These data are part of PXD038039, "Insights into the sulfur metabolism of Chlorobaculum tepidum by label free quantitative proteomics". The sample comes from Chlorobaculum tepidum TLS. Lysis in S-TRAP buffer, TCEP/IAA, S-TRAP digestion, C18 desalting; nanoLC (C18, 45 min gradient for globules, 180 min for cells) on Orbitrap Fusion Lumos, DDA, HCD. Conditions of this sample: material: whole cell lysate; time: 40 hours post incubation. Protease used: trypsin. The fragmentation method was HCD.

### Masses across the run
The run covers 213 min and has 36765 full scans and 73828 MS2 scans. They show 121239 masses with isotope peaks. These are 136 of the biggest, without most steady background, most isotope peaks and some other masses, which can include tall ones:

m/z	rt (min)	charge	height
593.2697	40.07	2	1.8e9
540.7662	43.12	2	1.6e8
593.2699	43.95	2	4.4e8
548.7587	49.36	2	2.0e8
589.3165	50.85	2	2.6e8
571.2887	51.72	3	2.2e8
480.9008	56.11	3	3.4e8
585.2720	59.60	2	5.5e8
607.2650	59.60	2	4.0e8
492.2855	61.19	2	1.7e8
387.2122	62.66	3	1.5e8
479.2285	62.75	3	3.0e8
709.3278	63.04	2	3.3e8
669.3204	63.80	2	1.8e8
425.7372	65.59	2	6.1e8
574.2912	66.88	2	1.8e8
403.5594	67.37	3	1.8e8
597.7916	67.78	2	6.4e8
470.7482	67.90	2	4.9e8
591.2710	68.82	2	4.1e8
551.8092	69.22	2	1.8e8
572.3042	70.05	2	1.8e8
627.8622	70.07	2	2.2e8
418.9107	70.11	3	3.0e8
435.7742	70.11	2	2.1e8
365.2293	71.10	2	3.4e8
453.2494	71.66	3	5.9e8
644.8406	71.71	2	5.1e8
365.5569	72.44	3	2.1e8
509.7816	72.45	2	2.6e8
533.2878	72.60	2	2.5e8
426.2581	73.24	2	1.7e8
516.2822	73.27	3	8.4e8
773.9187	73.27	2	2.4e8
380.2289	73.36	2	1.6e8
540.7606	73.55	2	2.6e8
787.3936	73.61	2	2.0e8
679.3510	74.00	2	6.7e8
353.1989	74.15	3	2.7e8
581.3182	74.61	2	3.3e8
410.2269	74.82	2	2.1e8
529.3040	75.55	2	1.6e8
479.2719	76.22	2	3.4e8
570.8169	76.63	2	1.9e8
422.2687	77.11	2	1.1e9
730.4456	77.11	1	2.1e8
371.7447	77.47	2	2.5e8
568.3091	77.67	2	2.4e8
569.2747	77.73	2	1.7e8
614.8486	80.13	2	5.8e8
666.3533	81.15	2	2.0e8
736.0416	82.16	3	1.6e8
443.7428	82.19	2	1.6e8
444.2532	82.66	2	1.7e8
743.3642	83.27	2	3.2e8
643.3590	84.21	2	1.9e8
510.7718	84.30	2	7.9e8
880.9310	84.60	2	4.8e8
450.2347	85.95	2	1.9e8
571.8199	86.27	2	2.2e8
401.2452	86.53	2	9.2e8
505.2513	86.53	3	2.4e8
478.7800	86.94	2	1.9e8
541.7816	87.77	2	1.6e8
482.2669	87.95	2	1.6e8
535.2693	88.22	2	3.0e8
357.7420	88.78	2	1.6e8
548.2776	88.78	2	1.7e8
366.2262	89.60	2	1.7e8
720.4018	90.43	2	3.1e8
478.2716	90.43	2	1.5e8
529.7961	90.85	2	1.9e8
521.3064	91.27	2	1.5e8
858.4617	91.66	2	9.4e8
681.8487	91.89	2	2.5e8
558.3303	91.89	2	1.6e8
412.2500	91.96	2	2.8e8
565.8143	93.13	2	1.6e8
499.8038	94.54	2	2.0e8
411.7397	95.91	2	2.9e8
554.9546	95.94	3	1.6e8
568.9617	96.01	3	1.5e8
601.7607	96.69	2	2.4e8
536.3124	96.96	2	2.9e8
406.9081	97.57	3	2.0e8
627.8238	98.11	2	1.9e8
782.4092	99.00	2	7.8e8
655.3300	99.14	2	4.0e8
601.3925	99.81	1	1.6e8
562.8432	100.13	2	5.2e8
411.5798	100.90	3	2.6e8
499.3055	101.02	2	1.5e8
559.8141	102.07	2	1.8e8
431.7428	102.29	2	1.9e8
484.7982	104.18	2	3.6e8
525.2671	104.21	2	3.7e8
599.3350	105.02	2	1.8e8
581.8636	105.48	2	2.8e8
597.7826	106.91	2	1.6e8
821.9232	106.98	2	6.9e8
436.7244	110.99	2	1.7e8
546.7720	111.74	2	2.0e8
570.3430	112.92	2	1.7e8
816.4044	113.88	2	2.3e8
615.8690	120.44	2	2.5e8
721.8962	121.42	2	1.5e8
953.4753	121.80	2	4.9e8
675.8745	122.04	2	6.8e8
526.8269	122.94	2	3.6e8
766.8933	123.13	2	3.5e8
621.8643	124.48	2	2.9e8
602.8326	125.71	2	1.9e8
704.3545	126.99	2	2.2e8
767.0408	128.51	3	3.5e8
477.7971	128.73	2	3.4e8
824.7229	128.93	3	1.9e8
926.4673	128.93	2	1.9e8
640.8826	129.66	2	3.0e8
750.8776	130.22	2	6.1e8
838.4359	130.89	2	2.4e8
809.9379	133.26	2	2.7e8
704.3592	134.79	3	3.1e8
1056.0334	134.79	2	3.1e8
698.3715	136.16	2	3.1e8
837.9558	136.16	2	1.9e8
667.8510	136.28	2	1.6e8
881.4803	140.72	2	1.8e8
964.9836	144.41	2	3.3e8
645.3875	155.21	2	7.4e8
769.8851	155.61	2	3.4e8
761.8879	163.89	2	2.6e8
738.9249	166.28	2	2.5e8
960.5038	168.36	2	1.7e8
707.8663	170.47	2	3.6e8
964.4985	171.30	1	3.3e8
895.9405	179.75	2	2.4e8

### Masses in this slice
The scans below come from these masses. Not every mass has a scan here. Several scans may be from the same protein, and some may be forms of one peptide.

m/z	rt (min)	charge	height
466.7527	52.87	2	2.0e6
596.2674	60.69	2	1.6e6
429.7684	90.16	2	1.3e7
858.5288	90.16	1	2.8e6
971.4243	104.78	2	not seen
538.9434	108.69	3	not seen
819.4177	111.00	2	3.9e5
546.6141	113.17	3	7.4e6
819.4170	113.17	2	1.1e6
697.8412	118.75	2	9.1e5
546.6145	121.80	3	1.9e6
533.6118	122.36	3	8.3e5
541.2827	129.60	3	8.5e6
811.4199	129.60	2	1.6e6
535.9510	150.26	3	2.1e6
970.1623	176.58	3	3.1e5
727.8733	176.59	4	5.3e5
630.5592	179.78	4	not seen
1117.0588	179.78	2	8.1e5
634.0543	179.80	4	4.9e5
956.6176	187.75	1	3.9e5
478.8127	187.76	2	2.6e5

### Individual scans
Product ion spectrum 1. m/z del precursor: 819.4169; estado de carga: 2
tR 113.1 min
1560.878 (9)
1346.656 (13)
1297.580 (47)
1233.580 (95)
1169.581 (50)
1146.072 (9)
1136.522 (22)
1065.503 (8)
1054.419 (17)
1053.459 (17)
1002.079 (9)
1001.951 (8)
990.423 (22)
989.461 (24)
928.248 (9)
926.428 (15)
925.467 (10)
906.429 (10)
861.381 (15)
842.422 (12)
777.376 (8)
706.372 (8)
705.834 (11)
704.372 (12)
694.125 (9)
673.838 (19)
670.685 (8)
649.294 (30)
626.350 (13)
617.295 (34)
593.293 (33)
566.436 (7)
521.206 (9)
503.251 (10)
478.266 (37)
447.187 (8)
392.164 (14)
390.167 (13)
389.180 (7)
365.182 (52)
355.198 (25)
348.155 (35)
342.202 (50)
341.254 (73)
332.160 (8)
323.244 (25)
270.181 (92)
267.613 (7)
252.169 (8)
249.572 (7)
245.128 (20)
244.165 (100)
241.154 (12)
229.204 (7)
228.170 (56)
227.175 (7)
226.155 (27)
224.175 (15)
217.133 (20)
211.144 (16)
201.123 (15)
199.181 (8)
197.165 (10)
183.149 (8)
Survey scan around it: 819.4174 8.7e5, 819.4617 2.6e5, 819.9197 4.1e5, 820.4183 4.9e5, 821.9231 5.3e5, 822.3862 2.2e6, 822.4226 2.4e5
Suggested sequence: VKLPFM(ox)ESM(ox)GLEPK
Confidence: fairly confident
Protein: arsenite-transporting ATPase (CT0980, Q8KDR5)
Matched peaks:
y2: 244.17
y7: 777.38
y8: 906.43
y9: 1053.46
y11: 1297.58
y11^2+: 649.29
y12^2+: 705.83
b2: 228.17
b3: 341.25
y2-H2O: 226.16
y3-H2O: 355.20
y6-CH4SO: 626.35
y8-CH4SO: 842.42
y9-CH4SO: 989.46
y10-CH4SO: 1136.52
y11-CH4SO: 1233.58
y11-CH4SO^2+: 617.30
y12-CH4SO: 1346.66
y12-CH4SO^2+: 673.84
b2-NH3: 211.14
b3-H2O: 323.24
int(PFM(ox)): 392.16
int(M(ox)GLE): 447.19
int(PFM(ox)E): 521.21

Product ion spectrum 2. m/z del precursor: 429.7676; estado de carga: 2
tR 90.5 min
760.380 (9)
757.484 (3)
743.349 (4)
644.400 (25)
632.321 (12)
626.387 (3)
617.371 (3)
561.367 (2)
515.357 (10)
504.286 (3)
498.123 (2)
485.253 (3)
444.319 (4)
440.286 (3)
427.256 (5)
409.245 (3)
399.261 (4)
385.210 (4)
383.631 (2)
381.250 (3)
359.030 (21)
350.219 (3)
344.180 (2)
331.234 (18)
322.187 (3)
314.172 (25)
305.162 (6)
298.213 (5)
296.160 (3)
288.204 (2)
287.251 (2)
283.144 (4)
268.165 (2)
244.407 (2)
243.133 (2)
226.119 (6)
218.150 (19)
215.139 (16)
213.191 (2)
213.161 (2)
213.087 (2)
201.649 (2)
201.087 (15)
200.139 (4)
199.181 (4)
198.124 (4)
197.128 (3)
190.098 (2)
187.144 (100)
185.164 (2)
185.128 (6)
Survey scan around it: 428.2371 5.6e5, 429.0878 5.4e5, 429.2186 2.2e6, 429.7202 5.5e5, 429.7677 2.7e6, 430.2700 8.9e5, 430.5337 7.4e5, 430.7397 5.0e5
Suggested sequence: TLEAIIAK
Confidence: confident
Protein: Chemotaxis methyl-accepting receptor HlyB-like 4HB MCP domain-containing protein (CT1401, Q8KCL4)
Matched peaks:
y2: 218.15
y3: 331.23
y4: 444.32
y5: 515.36
y6: 644.40
y7: 757.48
b2: 215.14
b3: 344.18
y2-H2O: 200.14
y6-H2O: 626.39
b2-H2O: 197.13
a2: 187.14
int(AI): 185.13
int(EA): 201.09
int(LE): 243.13
int(LEA-H2O): 296.16
int(AII): 298.21
int(LEA): 314.17
int(LEAI): 427.26

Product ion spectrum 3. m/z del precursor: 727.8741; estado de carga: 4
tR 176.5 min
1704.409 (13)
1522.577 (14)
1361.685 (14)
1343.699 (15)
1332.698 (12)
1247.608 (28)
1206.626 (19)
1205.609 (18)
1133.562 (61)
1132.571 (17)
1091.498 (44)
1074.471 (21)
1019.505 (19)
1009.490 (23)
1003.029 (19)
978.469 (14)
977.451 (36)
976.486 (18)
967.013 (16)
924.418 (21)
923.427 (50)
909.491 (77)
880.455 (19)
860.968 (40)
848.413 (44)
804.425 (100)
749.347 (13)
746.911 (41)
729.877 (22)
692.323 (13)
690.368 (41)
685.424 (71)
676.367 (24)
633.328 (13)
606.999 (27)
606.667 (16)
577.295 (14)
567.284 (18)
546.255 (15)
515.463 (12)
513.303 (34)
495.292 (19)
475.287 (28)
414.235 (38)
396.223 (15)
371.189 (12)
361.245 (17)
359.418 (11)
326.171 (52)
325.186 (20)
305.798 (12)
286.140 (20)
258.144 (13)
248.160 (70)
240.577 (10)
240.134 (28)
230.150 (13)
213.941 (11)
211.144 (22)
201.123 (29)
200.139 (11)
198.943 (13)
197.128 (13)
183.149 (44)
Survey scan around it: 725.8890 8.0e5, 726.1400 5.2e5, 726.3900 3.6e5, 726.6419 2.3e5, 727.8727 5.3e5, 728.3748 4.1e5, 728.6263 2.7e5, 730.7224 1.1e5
Suggested sequence: VGEKVYGDENPLDIFFREDPINITK
Confidence: confident
Protein: arsenite-transporting ATPase (CT0980, Q8KDR5)
Matched peaks:
y2: 248.16
y3: 361.25
y4: 475.29
y6: 685.42
y11^2+: 690.37
y12^2+: 746.91
y13^2+: 804.43
y14^2+: 860.97
y15^2+: 909.49
y15^3+: 606.67
b3: 286.14
b4: 414.24
b5: 513.30
b6: 676.37
b8: 848.41
b9: 977.45
b10: 1091.50
b10^2+: 546.26
y2-H2O: 230.15
b4-H2O: 396.22
b5-H2O: 495.29
b10-NH3: 1074.47
a3: 258.14
int(PL-CO): 183.15
int(PL): 211.14
int(NPL): 325.19
int(PLD): 326.17
y15^3+ M+1: 607.00

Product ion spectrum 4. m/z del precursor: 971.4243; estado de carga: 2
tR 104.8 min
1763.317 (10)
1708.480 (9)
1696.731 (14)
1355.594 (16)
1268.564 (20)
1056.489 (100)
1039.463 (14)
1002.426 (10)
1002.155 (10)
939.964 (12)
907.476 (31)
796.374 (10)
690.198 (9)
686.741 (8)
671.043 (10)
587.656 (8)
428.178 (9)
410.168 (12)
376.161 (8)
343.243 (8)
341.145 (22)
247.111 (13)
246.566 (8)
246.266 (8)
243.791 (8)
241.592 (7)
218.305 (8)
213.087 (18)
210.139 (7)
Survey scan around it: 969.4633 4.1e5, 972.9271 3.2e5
Suggested sequence: VM(ox)PDQSPDPYFQQW(diox)R
Confidence: tentative
Protein: arsenite-transporting ATPase (CT0980, Q8KDR5), if the peptide is right
Matched peaks:
y5: 796.37
y7: 1056.49
y9: 1268.56
y10: 1355.59
b2: 247.11
y2-NH3: 376.16
y7-NH3: 1039.46
int(PD): 213.09
int(PDQ): 341.15
int(PDQS): 428.18

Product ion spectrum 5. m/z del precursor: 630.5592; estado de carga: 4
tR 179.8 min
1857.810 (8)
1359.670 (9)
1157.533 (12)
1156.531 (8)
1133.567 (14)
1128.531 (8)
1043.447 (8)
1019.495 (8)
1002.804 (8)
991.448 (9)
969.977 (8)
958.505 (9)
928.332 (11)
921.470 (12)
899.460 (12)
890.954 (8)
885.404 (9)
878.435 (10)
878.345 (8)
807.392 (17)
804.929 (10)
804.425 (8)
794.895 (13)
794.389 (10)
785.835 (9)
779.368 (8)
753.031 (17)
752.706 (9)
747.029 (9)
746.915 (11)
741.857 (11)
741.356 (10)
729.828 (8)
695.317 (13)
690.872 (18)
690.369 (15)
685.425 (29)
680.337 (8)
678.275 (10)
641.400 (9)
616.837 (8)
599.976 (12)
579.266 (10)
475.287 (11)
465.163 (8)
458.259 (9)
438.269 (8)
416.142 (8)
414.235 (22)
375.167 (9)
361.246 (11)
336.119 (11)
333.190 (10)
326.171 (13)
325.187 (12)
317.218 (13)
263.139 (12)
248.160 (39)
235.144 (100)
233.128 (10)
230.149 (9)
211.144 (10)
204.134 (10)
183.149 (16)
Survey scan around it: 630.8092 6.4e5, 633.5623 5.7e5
Compared with scan 3, the neutral mass is about 389.26 Da lighter. Recurring here: scan 3's y2, y3, y4, y6, y11^2+ and y12^2+.
Suggested sequence: VYGDENPLDIFFREDPINITK with an aluminium ion in place of three protons (+23.958 Da); the site is not settled
Confidence: fairly confident
Protein: arsenite-transporting ATPase (CT0980, Q8KDR5)
Matched peaks:
y2: 248.16
y3: 361.25
y4: 475.29
y6: 685.43
y10^2+: 616.84
y11^2+: 690.37
y12^2+: 746.92
y15^2+: 921.47
y19^3+: 753.03
y20^3+: 807.39
b2: 263.14
b6: 678.28
y2-H2O: 230.15
y4-NH3: 458.26
y16-NH3^2+: 969.98
a2: 235.14
int(NPL): 325.19
int(DPI): 326.17
int(YGD): 336.12
int(GDEN): 416.14
int(PINI): 438.27
int(YGDE): 465.16
y11^2+ M+1: 690.87

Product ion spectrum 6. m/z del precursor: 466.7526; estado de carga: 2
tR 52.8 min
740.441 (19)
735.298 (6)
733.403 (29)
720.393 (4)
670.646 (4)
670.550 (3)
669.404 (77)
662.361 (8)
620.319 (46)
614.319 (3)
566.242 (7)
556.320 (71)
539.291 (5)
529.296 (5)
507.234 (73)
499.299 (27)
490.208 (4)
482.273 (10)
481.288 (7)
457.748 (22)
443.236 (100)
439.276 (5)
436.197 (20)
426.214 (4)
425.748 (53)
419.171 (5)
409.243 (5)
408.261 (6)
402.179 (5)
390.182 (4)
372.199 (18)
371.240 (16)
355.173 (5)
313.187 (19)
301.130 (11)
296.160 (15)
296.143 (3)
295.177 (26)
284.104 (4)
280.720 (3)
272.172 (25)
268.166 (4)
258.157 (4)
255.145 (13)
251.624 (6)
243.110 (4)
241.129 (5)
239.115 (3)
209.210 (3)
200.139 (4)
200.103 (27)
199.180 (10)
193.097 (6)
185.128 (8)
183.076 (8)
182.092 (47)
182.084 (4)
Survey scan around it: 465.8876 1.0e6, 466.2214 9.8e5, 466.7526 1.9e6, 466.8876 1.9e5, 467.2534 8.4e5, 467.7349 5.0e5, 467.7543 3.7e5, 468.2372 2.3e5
Suggested sequence: QALLANM(ox)R
Confidence: confident
Protein: Chemotaxis methyl-accepting receptor HlyB-like 4HB MCP domain-containing protein (CT1401, Q8KCL4)
Matched peaks:
y3: 436.20
y4: 507.23
y5: 620.32
y6: 733.40
b2: 200.10
b3: 313.19
y2-CH4SO: 258.16
y3-CH4SO: 372.20
y3-NH3: 419.17
y4-CH4SO: 443.24
y4-NH3: 490.21
y5-CH4SO: 556.32
y6-CH4SO: 669.40
y7-CH4SO: 740.44
b2-H2O: 182.09
b2-NH3: 183.08
b3-H2O: 295.18
b3-NH3: 296.16
b4-H2O: 408.26
b4-NH3: 409.24
p-H2O^2+: 457.75
Probably co-isolated: YHTM(ox)QGYQVPR (3+, m/z 465.89): y2 272.17, b2 301.13, y3 371.24, b3 402.18, y4 499.30, y5 662.36

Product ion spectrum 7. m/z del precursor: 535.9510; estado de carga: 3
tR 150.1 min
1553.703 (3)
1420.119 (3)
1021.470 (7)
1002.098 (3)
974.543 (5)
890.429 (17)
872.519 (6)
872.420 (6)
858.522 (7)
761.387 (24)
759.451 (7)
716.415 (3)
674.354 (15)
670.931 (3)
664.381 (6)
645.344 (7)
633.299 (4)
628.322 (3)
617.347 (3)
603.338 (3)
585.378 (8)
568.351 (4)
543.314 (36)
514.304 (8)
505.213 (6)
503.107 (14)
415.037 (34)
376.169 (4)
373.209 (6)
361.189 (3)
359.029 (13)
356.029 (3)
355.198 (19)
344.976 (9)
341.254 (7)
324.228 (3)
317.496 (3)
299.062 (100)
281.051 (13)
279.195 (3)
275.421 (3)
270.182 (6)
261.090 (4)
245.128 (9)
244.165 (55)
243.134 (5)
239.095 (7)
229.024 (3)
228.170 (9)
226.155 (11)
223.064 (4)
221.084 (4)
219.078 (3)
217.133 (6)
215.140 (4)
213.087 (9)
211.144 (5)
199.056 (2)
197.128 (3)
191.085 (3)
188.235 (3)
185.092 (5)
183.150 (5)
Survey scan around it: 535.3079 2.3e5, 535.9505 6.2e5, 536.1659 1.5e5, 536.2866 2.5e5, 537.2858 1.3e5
Relative to scan 1, the neutral mass is about 31.99 Da lighter. Recurring here: that scan's b2, b3 and y2. Moved by the same mass, divided by the ion's charge: that scan's y9 to 1021.47, y11^2+ to 633.30.
Suggested sequence: VKLPFMESMGLEPK
Confidence: confident
Protein: arsenite-transporting ATPase (CT0980, Q8KDR5)
Matched peaks:
y2: 244.17
y3: 373.21
y5: 543.31
y6: 674.35
y7: 761.39
y8: 890.43
y9: 1021.47
y11^2+: 633.30
b2: 228.17
b3: 341.25
b5: 585.38
b6: 716.42
y2-H2O: 226.16
y3-H2O: 355.20
y8-H2O: 872.42
b2-NH3: 211.14
b3-NH3: 324.23
b5-NH3: 568.35
int(PFM): 376.17
int(PFME): 505.21

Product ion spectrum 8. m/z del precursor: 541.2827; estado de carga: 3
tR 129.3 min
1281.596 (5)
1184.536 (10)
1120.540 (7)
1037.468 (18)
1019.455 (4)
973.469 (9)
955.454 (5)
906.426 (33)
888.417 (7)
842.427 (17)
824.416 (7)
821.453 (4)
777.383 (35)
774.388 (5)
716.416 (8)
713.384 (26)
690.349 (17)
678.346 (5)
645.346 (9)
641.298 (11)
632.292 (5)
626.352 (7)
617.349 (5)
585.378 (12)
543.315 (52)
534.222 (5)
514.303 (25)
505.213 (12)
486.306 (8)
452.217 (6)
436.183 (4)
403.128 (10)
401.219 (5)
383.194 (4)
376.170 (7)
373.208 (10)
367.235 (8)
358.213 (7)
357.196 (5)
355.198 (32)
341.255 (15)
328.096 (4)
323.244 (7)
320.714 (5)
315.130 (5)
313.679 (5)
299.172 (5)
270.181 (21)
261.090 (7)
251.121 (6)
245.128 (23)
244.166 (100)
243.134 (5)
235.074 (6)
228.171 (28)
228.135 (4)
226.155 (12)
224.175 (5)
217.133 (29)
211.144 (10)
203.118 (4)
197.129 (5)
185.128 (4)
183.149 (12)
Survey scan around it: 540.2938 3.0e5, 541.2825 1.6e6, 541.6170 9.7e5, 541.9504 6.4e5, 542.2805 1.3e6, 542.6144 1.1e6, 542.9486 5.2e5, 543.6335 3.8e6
Against scan 1, this peptide measures about 15.99 Da lighter. The peaks in common include scan 1's b2, b3, y2, y7 and y8. Shifted by that mass, divided by the ion's charge: that scan's y9 to 1037.47, y11 to 1281.60, y11^2+ to 641.30.
Suggested sequence: VKLPFMESM(ox)GLEPK
Confidence: confident
Protein: arsenite-transporting ATPase (CT0980, Q8KDR5)
Matched peaks:
y2: 244.17
y3: 373.21
y5: 543.32
y6: 690.35
y7: 777.38
y8: 906.43
y9: 1037.47
y10: 1184.54
y11: 1281.60
y11^2+: 641.30
b2: 228.17
b3: 341.26
b5: 585.38
b6: 716.42
y2-H2O: 226.16
y3-H2O: 355.20
y6-CH4SO: 626.35
y7-CH4SO: 713.38
y8-CH4SO: 842.43
y8-H2O: 888.42
y9-CH4SO: 973.47
y9-H2O: 1019.46
y10-CH4SO: 1120.54
y11-H2O^2+: 632.29
b2-NH3: 211.14
b3-H2O: 323.24
int(PF-CO): 217.13
int(SM(ox)): 235.07
int(LE): 243.13
int(PF): 245.13
int(ME): 261.09
int(LPF): 358.21
int(PFM): 376.17
int(KLPF): 486.31
int(PFME): 505.21

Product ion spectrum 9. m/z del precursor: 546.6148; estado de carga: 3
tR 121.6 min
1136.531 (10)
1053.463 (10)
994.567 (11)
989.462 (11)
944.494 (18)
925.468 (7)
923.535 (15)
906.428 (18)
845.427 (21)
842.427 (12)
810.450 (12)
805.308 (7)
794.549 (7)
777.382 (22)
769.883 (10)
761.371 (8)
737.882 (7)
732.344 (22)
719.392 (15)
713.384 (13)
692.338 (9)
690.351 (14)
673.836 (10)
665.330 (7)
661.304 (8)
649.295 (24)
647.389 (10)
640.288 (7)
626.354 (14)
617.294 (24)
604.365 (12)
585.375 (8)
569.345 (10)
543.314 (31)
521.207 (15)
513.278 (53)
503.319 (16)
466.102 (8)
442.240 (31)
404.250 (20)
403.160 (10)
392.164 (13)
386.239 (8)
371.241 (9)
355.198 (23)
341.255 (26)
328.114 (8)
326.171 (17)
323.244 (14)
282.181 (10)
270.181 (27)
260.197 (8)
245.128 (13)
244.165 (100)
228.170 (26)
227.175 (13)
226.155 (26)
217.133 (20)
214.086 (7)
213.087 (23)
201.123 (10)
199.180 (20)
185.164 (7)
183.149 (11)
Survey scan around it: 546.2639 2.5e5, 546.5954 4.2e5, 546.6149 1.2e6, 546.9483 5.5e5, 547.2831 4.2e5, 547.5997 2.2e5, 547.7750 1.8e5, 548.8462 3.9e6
Same neutral mass as scan 1, at another charge, but 8 min later. Shared peaks include scan 1's b2, b3, y2, y7, y8, y9 and y11^2+.
Suggested sequence: VKLPFM(ox)ESM(ox)GLEPK
Confidence: confident
Protein: arsenite-transporting ATPase (CT0980, Q8KDR5)
Matched peaks:
y2: 244.17
y5: 543.31
y6: 690.35
y7: 777.38
y8: 906.43
y9: 1053.46
y11^2+: 649.30
y13^2+: 769.88
b2: 228.17
b3: 341.26
b5: 585.38
y2-H2O: 226.16
y3-H2O: 355.20
y6-CH4SO: 626.35
y7-CH4SO: 713.38
y8-CH4SO: 842.43
y9-CH4SO: 989.46
y10-CH4SO: 1136.53
y11-CH4SO^2+: 617.29
y11-H2O^2+: 640.29
y13-CH4SO^2+: 737.88
y13-NH3^2+: 761.37
b3-H2O: 323.24
int(PFM(ox)): 392.16
int(PFM(ox)E): 521.21

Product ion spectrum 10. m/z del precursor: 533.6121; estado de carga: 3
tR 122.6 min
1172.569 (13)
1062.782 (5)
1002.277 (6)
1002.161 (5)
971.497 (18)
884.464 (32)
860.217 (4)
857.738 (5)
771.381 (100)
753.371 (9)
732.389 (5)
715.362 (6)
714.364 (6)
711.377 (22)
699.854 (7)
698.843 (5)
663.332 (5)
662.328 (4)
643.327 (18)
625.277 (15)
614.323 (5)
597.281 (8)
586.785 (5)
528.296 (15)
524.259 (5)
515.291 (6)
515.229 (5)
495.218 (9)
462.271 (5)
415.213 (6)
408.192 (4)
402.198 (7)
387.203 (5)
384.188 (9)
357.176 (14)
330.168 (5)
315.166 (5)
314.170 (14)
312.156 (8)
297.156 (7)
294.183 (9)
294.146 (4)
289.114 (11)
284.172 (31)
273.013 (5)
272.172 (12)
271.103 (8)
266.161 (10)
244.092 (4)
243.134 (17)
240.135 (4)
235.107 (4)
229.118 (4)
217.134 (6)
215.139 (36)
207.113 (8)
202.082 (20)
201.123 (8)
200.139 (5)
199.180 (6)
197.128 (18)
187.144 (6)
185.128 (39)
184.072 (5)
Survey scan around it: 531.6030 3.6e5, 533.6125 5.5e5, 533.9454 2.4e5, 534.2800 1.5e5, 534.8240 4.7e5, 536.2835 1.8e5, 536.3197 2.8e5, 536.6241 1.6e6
Suggested sequence: ALELSNSIGADLMHK
Confidence: confident
Protein: Chemotaxis methyl-accepting receptor HlyB-like 4HB MCP domain-containing protein (CT1401, Q8KCL4)
Matched peaks:
y2: 284.17
y3: 415.21
y4: 528.30
y5: 643.33
y6: 714.36
y7: 771.38
y8: 884.46
y9: 971.50
y11: 1172.57
y11^2+: 586.79
b2: 185.13
b3: 314.17
b7: 715.36
y2-H2O: 266.16
y7-H2O: 753.37
y13-H2O^2+: 698.84
int(SN-H2O): 184.07
int(LS): 201.12
int(SN): 202.08
int(LE-CO): 215.14
int(DL): 229.12
int(LE): 243.13
int(GAD): 244.09
int(SNS-H2O): 271.10
int(SNS): 289.11
int(LSN-H2O): 297.16
int(ELS-H2O): 312.16
int(LSN): 315.17
int(ELS): 330.17
int(IGAD): 357.18
int(LSNS): 402.20

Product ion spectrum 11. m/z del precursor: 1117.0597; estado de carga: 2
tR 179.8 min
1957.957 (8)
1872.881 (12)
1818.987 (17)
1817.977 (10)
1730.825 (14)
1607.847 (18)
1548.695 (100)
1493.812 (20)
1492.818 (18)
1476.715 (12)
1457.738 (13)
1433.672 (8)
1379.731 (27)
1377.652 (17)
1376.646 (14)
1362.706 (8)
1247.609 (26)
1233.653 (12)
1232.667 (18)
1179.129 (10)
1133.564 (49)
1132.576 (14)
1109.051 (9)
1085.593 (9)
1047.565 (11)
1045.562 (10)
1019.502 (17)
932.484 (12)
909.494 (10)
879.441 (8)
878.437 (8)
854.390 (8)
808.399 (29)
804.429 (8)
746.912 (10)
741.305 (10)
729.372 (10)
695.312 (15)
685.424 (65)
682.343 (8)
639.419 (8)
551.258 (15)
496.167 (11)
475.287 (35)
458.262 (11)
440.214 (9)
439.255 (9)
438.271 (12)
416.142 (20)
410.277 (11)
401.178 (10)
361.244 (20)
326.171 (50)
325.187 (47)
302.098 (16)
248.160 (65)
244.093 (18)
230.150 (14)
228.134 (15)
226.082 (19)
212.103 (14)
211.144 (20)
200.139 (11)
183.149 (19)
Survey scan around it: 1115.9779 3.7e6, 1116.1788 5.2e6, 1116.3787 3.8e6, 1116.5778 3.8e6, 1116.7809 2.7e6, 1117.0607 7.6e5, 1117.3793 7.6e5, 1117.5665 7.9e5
Compared with scan 3, the neutral mass is about 675.36 Da lighter. Shared peaks include that scan's y2, y3, y4, y6, y12^2+, y13^2+ and y15^2+. Moved by the same mass: that scan's b10 to 416.14 (b4 here).
Suggested sequence: GDENPLDIFFREDPINITK
Confidence: confident
Protein: arsenite-transporting ATPase (CT0980, Q8KDR5)
Matched peaks:
y2: 248.16
y3: 361.24
y4: 475.29
y6: 685.42
y9: 1085.59
y10: 1232.67
y11: 1379.73
y12: 1492.82
y12^2+: 746.91
y13: 1607.85
y13^2+: 804.43
y15: 1817.98
y15^2+: 909.49
b3: 302.10
b4: 416.14
b7: 741.31
b8: 854.39
b12: 1433.67
b13: 1548.70
b16: 1872.88
y2-H2O: 230.15
y4-NH3: 458.26
y11-NH3: 1362.71
b5-NH3: 496.17
int(PL-CO): 183.15
int(IN-CO): 200.14
int(PL): 211.14
int(NP): 212.10
int(EN-H2O): 226.08
int(IN): 228.13
int(EN): 244.09
int(NPL): 325.19
int(PLD): 326.17
int(RED): 401.18
int(PINI): 438.27
int(PLDI): 439.26
int(NPLD): 440.21
y12 M+1: 1493.81
y15 M+1: 1818.99

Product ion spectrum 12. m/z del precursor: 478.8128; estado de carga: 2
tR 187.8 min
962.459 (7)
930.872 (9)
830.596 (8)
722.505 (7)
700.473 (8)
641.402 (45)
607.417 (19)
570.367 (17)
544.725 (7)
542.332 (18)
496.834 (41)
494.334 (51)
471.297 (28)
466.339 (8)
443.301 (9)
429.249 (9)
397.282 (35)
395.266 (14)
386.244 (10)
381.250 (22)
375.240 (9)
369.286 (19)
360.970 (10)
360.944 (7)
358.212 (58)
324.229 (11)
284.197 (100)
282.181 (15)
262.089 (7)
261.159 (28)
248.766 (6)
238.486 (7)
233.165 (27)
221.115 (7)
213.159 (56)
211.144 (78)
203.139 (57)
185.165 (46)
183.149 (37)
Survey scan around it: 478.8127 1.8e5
Suggested sequence: IVALPIFLA
Confidence: confident
Protein: arsenite-transporting ATPase (CT0980, Q8KDR5)
Matched peaks:
y2: 203.14
b2: 213.16
b3: 284.20
b4: 397.28
b5: 494.33
b6: 607.42
a2: 185.17
a4: 369.29
a5: 466.34
int(ALP): 282.18
int(LPI): 324.23
int(PIF): 358.21
int(VALP): 381.25
int(ALPI): 395.27
int(LPIF): 471.30

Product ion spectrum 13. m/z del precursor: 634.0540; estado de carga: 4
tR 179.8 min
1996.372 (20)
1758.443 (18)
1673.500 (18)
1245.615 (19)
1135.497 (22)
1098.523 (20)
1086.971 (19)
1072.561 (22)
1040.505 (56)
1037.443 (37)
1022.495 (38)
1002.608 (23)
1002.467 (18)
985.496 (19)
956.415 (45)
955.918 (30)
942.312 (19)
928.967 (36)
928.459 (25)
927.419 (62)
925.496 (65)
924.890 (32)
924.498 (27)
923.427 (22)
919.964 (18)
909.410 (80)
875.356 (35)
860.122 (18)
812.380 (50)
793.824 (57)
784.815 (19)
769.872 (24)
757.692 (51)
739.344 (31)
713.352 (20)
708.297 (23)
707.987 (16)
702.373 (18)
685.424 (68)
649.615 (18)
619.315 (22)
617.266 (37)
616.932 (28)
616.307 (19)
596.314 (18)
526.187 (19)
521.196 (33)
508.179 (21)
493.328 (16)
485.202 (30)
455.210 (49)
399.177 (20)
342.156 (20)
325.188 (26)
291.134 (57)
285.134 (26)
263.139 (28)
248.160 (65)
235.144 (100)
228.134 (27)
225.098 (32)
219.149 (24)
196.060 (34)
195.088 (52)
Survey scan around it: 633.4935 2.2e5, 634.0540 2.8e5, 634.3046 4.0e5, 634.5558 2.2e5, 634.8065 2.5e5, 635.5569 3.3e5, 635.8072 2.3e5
Suggested sequence: VYGDENPLDIFFREDPINITK + a calcium ion in place of two protons (+37.947 Da) (site open)
Confidence: tentative
Protein: arsenite-transporting ATPase (CT0980, Q8KDR5), if the peptide is right
Matched peaks:
y2: 248.16
y6: 685.42
y15^2+: 928.46
y15^3+: 619.32
y16^2+: 985.50
y19^3+: 757.69
b2: 263.14
b15^2+: 924.89
b18^2+: 1086.97
y18-H2O^2+: 1098.52
a2: 235.14
int(NPL): 325.19
int(EDPI): 455.21
y15^2+ M+1: 928.97

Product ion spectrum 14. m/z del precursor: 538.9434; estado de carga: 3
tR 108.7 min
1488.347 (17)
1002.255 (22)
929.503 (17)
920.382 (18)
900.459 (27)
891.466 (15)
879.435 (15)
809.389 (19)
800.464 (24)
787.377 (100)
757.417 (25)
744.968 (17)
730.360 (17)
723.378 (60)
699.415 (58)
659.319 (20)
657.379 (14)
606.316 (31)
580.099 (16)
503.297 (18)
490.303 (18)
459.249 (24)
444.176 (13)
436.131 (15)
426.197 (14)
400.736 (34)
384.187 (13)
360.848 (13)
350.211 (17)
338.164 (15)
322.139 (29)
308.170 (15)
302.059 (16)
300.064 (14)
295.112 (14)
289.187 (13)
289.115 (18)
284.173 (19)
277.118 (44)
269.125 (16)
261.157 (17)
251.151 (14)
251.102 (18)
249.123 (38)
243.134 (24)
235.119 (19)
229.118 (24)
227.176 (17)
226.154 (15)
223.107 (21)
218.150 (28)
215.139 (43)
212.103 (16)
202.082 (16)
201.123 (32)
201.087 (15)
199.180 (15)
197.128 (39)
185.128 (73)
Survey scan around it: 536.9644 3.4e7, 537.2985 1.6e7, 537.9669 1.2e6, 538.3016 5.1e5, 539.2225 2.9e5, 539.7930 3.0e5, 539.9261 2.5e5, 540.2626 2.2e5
Relative to scan 10, the neutral mass is about 15.99 Da heavier. The peaks in common include that scan's b2 and y2. Shifted by that mass: that scan's y5 to 659.32, y6 to 730.36, y7 to 787.38, y8 to 900.46.
Suggested sequence: ALELSNSIGADLM(ox)HK
Confidence: fairly confident
Protein: Chemotaxis methyl-accepting receptor HlyB-like 4HB MCP domain-containing protein (CT1401, Q8KCL4)
Matched peaks:
y2: 284.17
y5: 659.32
y6: 730.36
y7: 787.38
y8: 900.46
b2: 185.13
y7-CH4SO: 723.38

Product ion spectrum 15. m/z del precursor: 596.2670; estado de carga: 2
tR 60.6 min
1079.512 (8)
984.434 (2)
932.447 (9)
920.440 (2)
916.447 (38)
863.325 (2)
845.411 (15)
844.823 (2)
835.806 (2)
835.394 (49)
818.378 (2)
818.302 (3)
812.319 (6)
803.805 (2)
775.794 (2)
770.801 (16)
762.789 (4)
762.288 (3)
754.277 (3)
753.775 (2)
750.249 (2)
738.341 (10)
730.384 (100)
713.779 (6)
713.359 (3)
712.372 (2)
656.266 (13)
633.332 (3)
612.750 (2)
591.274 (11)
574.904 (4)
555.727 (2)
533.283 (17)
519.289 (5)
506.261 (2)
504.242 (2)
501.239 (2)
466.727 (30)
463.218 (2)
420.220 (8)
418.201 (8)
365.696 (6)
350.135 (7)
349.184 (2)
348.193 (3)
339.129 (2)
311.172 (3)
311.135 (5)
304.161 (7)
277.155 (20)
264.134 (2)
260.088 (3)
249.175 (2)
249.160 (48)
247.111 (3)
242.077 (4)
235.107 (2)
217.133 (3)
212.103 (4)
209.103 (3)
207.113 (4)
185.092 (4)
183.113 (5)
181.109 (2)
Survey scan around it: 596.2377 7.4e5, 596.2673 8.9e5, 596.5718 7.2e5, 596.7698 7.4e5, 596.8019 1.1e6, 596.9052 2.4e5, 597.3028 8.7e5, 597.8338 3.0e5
Suggested sequence: GDSPPFSAEER
Confidence: confident
Protein: A-factor biosynthesis hotdog domain-containing protein (CT1356, Q8KCQ7)
Matched peaks:
y2: 304.16
y4: 504.24
y5: 591.27
y6: 738.34
y7: 835.39
y7^2+: 418.20
y8: 932.45
y8^2+: 466.73
b3: 260.09
y9-H2O^2+: 501.24
b3-H2O: 242.08
b4-H2O: 339.13
Probably co-isolated: LYADPNVASSR (2+, m/z 596.80): b2 277.16, b3 348.19, y3 349.18, y4 420.22, b4 463.22, y5 519.29, y6 633.33, y7 730.38, y8 845.41, y9 916.45, y10 1079.51

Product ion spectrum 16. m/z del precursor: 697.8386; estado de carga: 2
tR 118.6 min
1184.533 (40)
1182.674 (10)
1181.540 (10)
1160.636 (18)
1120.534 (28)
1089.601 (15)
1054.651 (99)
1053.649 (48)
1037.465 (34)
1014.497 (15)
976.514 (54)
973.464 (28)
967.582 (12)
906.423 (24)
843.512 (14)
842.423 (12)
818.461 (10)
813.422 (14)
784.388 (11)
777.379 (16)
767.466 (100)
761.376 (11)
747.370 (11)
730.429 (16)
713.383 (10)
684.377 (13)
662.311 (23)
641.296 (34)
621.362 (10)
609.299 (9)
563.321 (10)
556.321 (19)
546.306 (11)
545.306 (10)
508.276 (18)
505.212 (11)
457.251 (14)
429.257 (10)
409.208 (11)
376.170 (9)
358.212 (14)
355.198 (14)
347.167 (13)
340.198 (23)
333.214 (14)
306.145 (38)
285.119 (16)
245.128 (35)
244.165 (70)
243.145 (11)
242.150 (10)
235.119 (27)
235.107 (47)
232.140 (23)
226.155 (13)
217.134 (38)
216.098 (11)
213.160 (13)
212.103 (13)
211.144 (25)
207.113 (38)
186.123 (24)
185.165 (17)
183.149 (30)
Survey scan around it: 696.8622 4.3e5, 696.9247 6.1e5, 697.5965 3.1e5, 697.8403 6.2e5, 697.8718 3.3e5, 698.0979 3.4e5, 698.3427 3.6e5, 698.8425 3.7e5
Compared with scan 8, the neutral mass is about 227.16 Da lighter. Shared peaks include scan 8's y2, y7, y8, y9, y10 and y11^2+. Moved by the same mass: scan 8's b5 to 358.21 (b3 here).
Suggested sequence: LPFMESM(ox)GLEPK
Confidence: confident
Protein: arsenite-transporting ATPase (CT0980, Q8KDR5)
Matched peaks:
y2: 244.17
y7: 777.38
y8: 906.42
y9: 1037.47
y10: 1184.53
y11^2+: 641.30
b2: 211.14
b3: 358.21
y2-H2O: 226.16
y3-H2O: 355.20
y7-CH4SO: 713.38
y8-CH4SO: 842.42
y9-CH4SO: 973.46
y10-CH4SO: 1120.53
y11-CH4SO^2+: 609.30
b3-H2O: 340.20
a2: 183.15
int(PFM): 376.17
int(PFME): 505.21
Probably co-isolated: RSNVVAGESGGITQHIGAYEVSLDDGR (4+, m/z 697.60): y2 232.14, y3 347.17, b4 457.25, b5 556.32, y6 662.31, b7 684.38, y7 761.38, b8 813.42, b11 1014.50, y11 1181.54

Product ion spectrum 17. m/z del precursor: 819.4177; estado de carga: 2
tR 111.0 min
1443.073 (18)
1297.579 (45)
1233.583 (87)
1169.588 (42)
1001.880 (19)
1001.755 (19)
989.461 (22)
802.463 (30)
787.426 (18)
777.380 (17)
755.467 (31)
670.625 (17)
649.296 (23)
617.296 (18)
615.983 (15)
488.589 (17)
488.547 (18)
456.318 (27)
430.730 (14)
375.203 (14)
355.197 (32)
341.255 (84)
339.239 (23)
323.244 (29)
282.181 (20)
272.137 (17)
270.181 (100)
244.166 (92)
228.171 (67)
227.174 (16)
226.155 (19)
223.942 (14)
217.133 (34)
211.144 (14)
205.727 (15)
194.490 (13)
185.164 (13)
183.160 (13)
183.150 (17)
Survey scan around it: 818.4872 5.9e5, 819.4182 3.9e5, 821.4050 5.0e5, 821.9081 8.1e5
Same precursor as scan 1, but 2 min earlier. Recurring here: scan 1's b2, b3, y2, y7, y11 and y11^2+.
Suggested sequence: VKLPFM(ox)ESM(ox)GLEPK
Confidence: fairly confident
Protein: arsenite-transporting ATPase (CT0980, Q8KDR5)
Matched peaks:
y2: 244.17
y7: 777.38
y11: 1297.58
y11^2+: 649.30
b2: 228.17
b3: 341.26
y2-H2O: 226.16
y3-H2O: 355.20
y9-CH4SO: 989.46
y11-CH4SO: 1233.58
y11-CH4SO^2+: 617.30
b2-NH3: 211.14
b3-H2O: 323.24
int(KLP): 339.24

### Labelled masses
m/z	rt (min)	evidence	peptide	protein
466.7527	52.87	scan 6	QALLANM(ox)R	Chemotaxis methyl-accepting receptor HlyB-like 4HB MCP domain-containing protein (Q8KCL4)
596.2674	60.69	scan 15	GDSPPFSAEER	A-factor biosynthesis hotdog domain-containing protein (Q8KCQ7)
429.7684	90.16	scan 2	TLEAIIAK	Chemotaxis methyl-accepting receptor HlyB-like 4HB MCP domain-containing protein (Q8KCL4)
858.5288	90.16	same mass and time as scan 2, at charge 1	TLEAIIAK	Chemotaxis methyl-accepting receptor HlyB-like 4HB MCP domain-containing protein (Q8KCL4)
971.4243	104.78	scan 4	VM(ox)PDQSPDPYFQQW(diox)R (only a guess)	arsenite-transporting ATPase (Q8KDR5), if the peptide is right
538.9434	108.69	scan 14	ALELSNSIGADLM(ox)HK	Chemotaxis methyl-accepting receptor HlyB-like 4HB MCP domain-containing protein (Q8KCL4)
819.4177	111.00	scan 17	VKLPFM(ox)ESM(ox)GLEPK	arsenite-transporting ATPase (Q8KDR5)
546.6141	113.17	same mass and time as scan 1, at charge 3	VKLPFM(ox)ESM(ox)GLEPK	arsenite-transporting ATPase (Q8KDR5)
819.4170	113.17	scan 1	VKLPFM(ox)ESM(ox)GLEPK	arsenite-transporting ATPase (Q8KDR5)
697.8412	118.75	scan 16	LPFMESM(ox)GLEPK	arsenite-transporting ATPase (Q8KDR5)
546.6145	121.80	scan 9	VKLPFM(ox)ESM(ox)GLEPK	arsenite-transporting ATPase (Q8KDR5)
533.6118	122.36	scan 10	ALELSNSIGADLMHK	Chemotaxis methyl-accepting receptor HlyB-like 4HB MCP domain-containing protein (Q8KCL4)
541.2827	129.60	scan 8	VKLPFMESM(ox)GLEPK	arsenite-transporting ATPase (Q8KDR5)
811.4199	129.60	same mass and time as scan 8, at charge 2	VKLPFMESM(ox)GLEPK	arsenite-transporting ATPase (Q8KDR5)
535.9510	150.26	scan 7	VKLPFMESMGLEPK	arsenite-transporting ATPase (Q8KDR5)
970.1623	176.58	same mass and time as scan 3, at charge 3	VGEKVYGDENPLDIFFREDPINITK	arsenite-transporting ATPase (Q8KDR5)
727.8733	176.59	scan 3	VGEKVYGDENPLDIFFREDPINITK	arsenite-transporting ATPase (Q8KDR5)
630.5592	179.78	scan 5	VYGDENPLDIFFREDPINITK, carrying an aluminium ion in place of three protons (+23.958 Da) at an undetermined site	arsenite-transporting ATPase (Q8KDR5)
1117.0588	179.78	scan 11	GDENPLDIFFREDPINITK	arsenite-transporting ATPase (Q8KDR5)
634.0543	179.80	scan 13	VYGDENPLDIFFREDPINITK with a calcium ion in place of two protons (+37.947 Da) (unlocalised) (only a guess)	arsenite-transporting ATPase (Q8KDR5), if the peptide is right
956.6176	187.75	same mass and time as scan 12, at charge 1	IVALPIFLA	arsenite-transporting ATPase (Q8KDR5)
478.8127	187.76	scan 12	IVALPIFLA	arsenite-transporting ATPase (Q8KDR5)

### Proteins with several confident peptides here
- Scans 1, 3, 5, 7, 8, 9, 11, 12, 16 and 17: 6 peptides of arsenite-transporting ATPase (CT0980, Q8KDR5). These scans cover residues 301-325, 335-348 and 366-374 of its 395 residues. Scans 4 and 13 may belong here too.
- Scans 2, 6, 10 and 14: 3 peptides of Chemotaxis methyl-accepting receptor HlyB-like 4HB MCP domain-containing protein (CT1401, Q8KCL4). These scans cover residues 51-58, 100-107 and 146-160 of its 303 residues.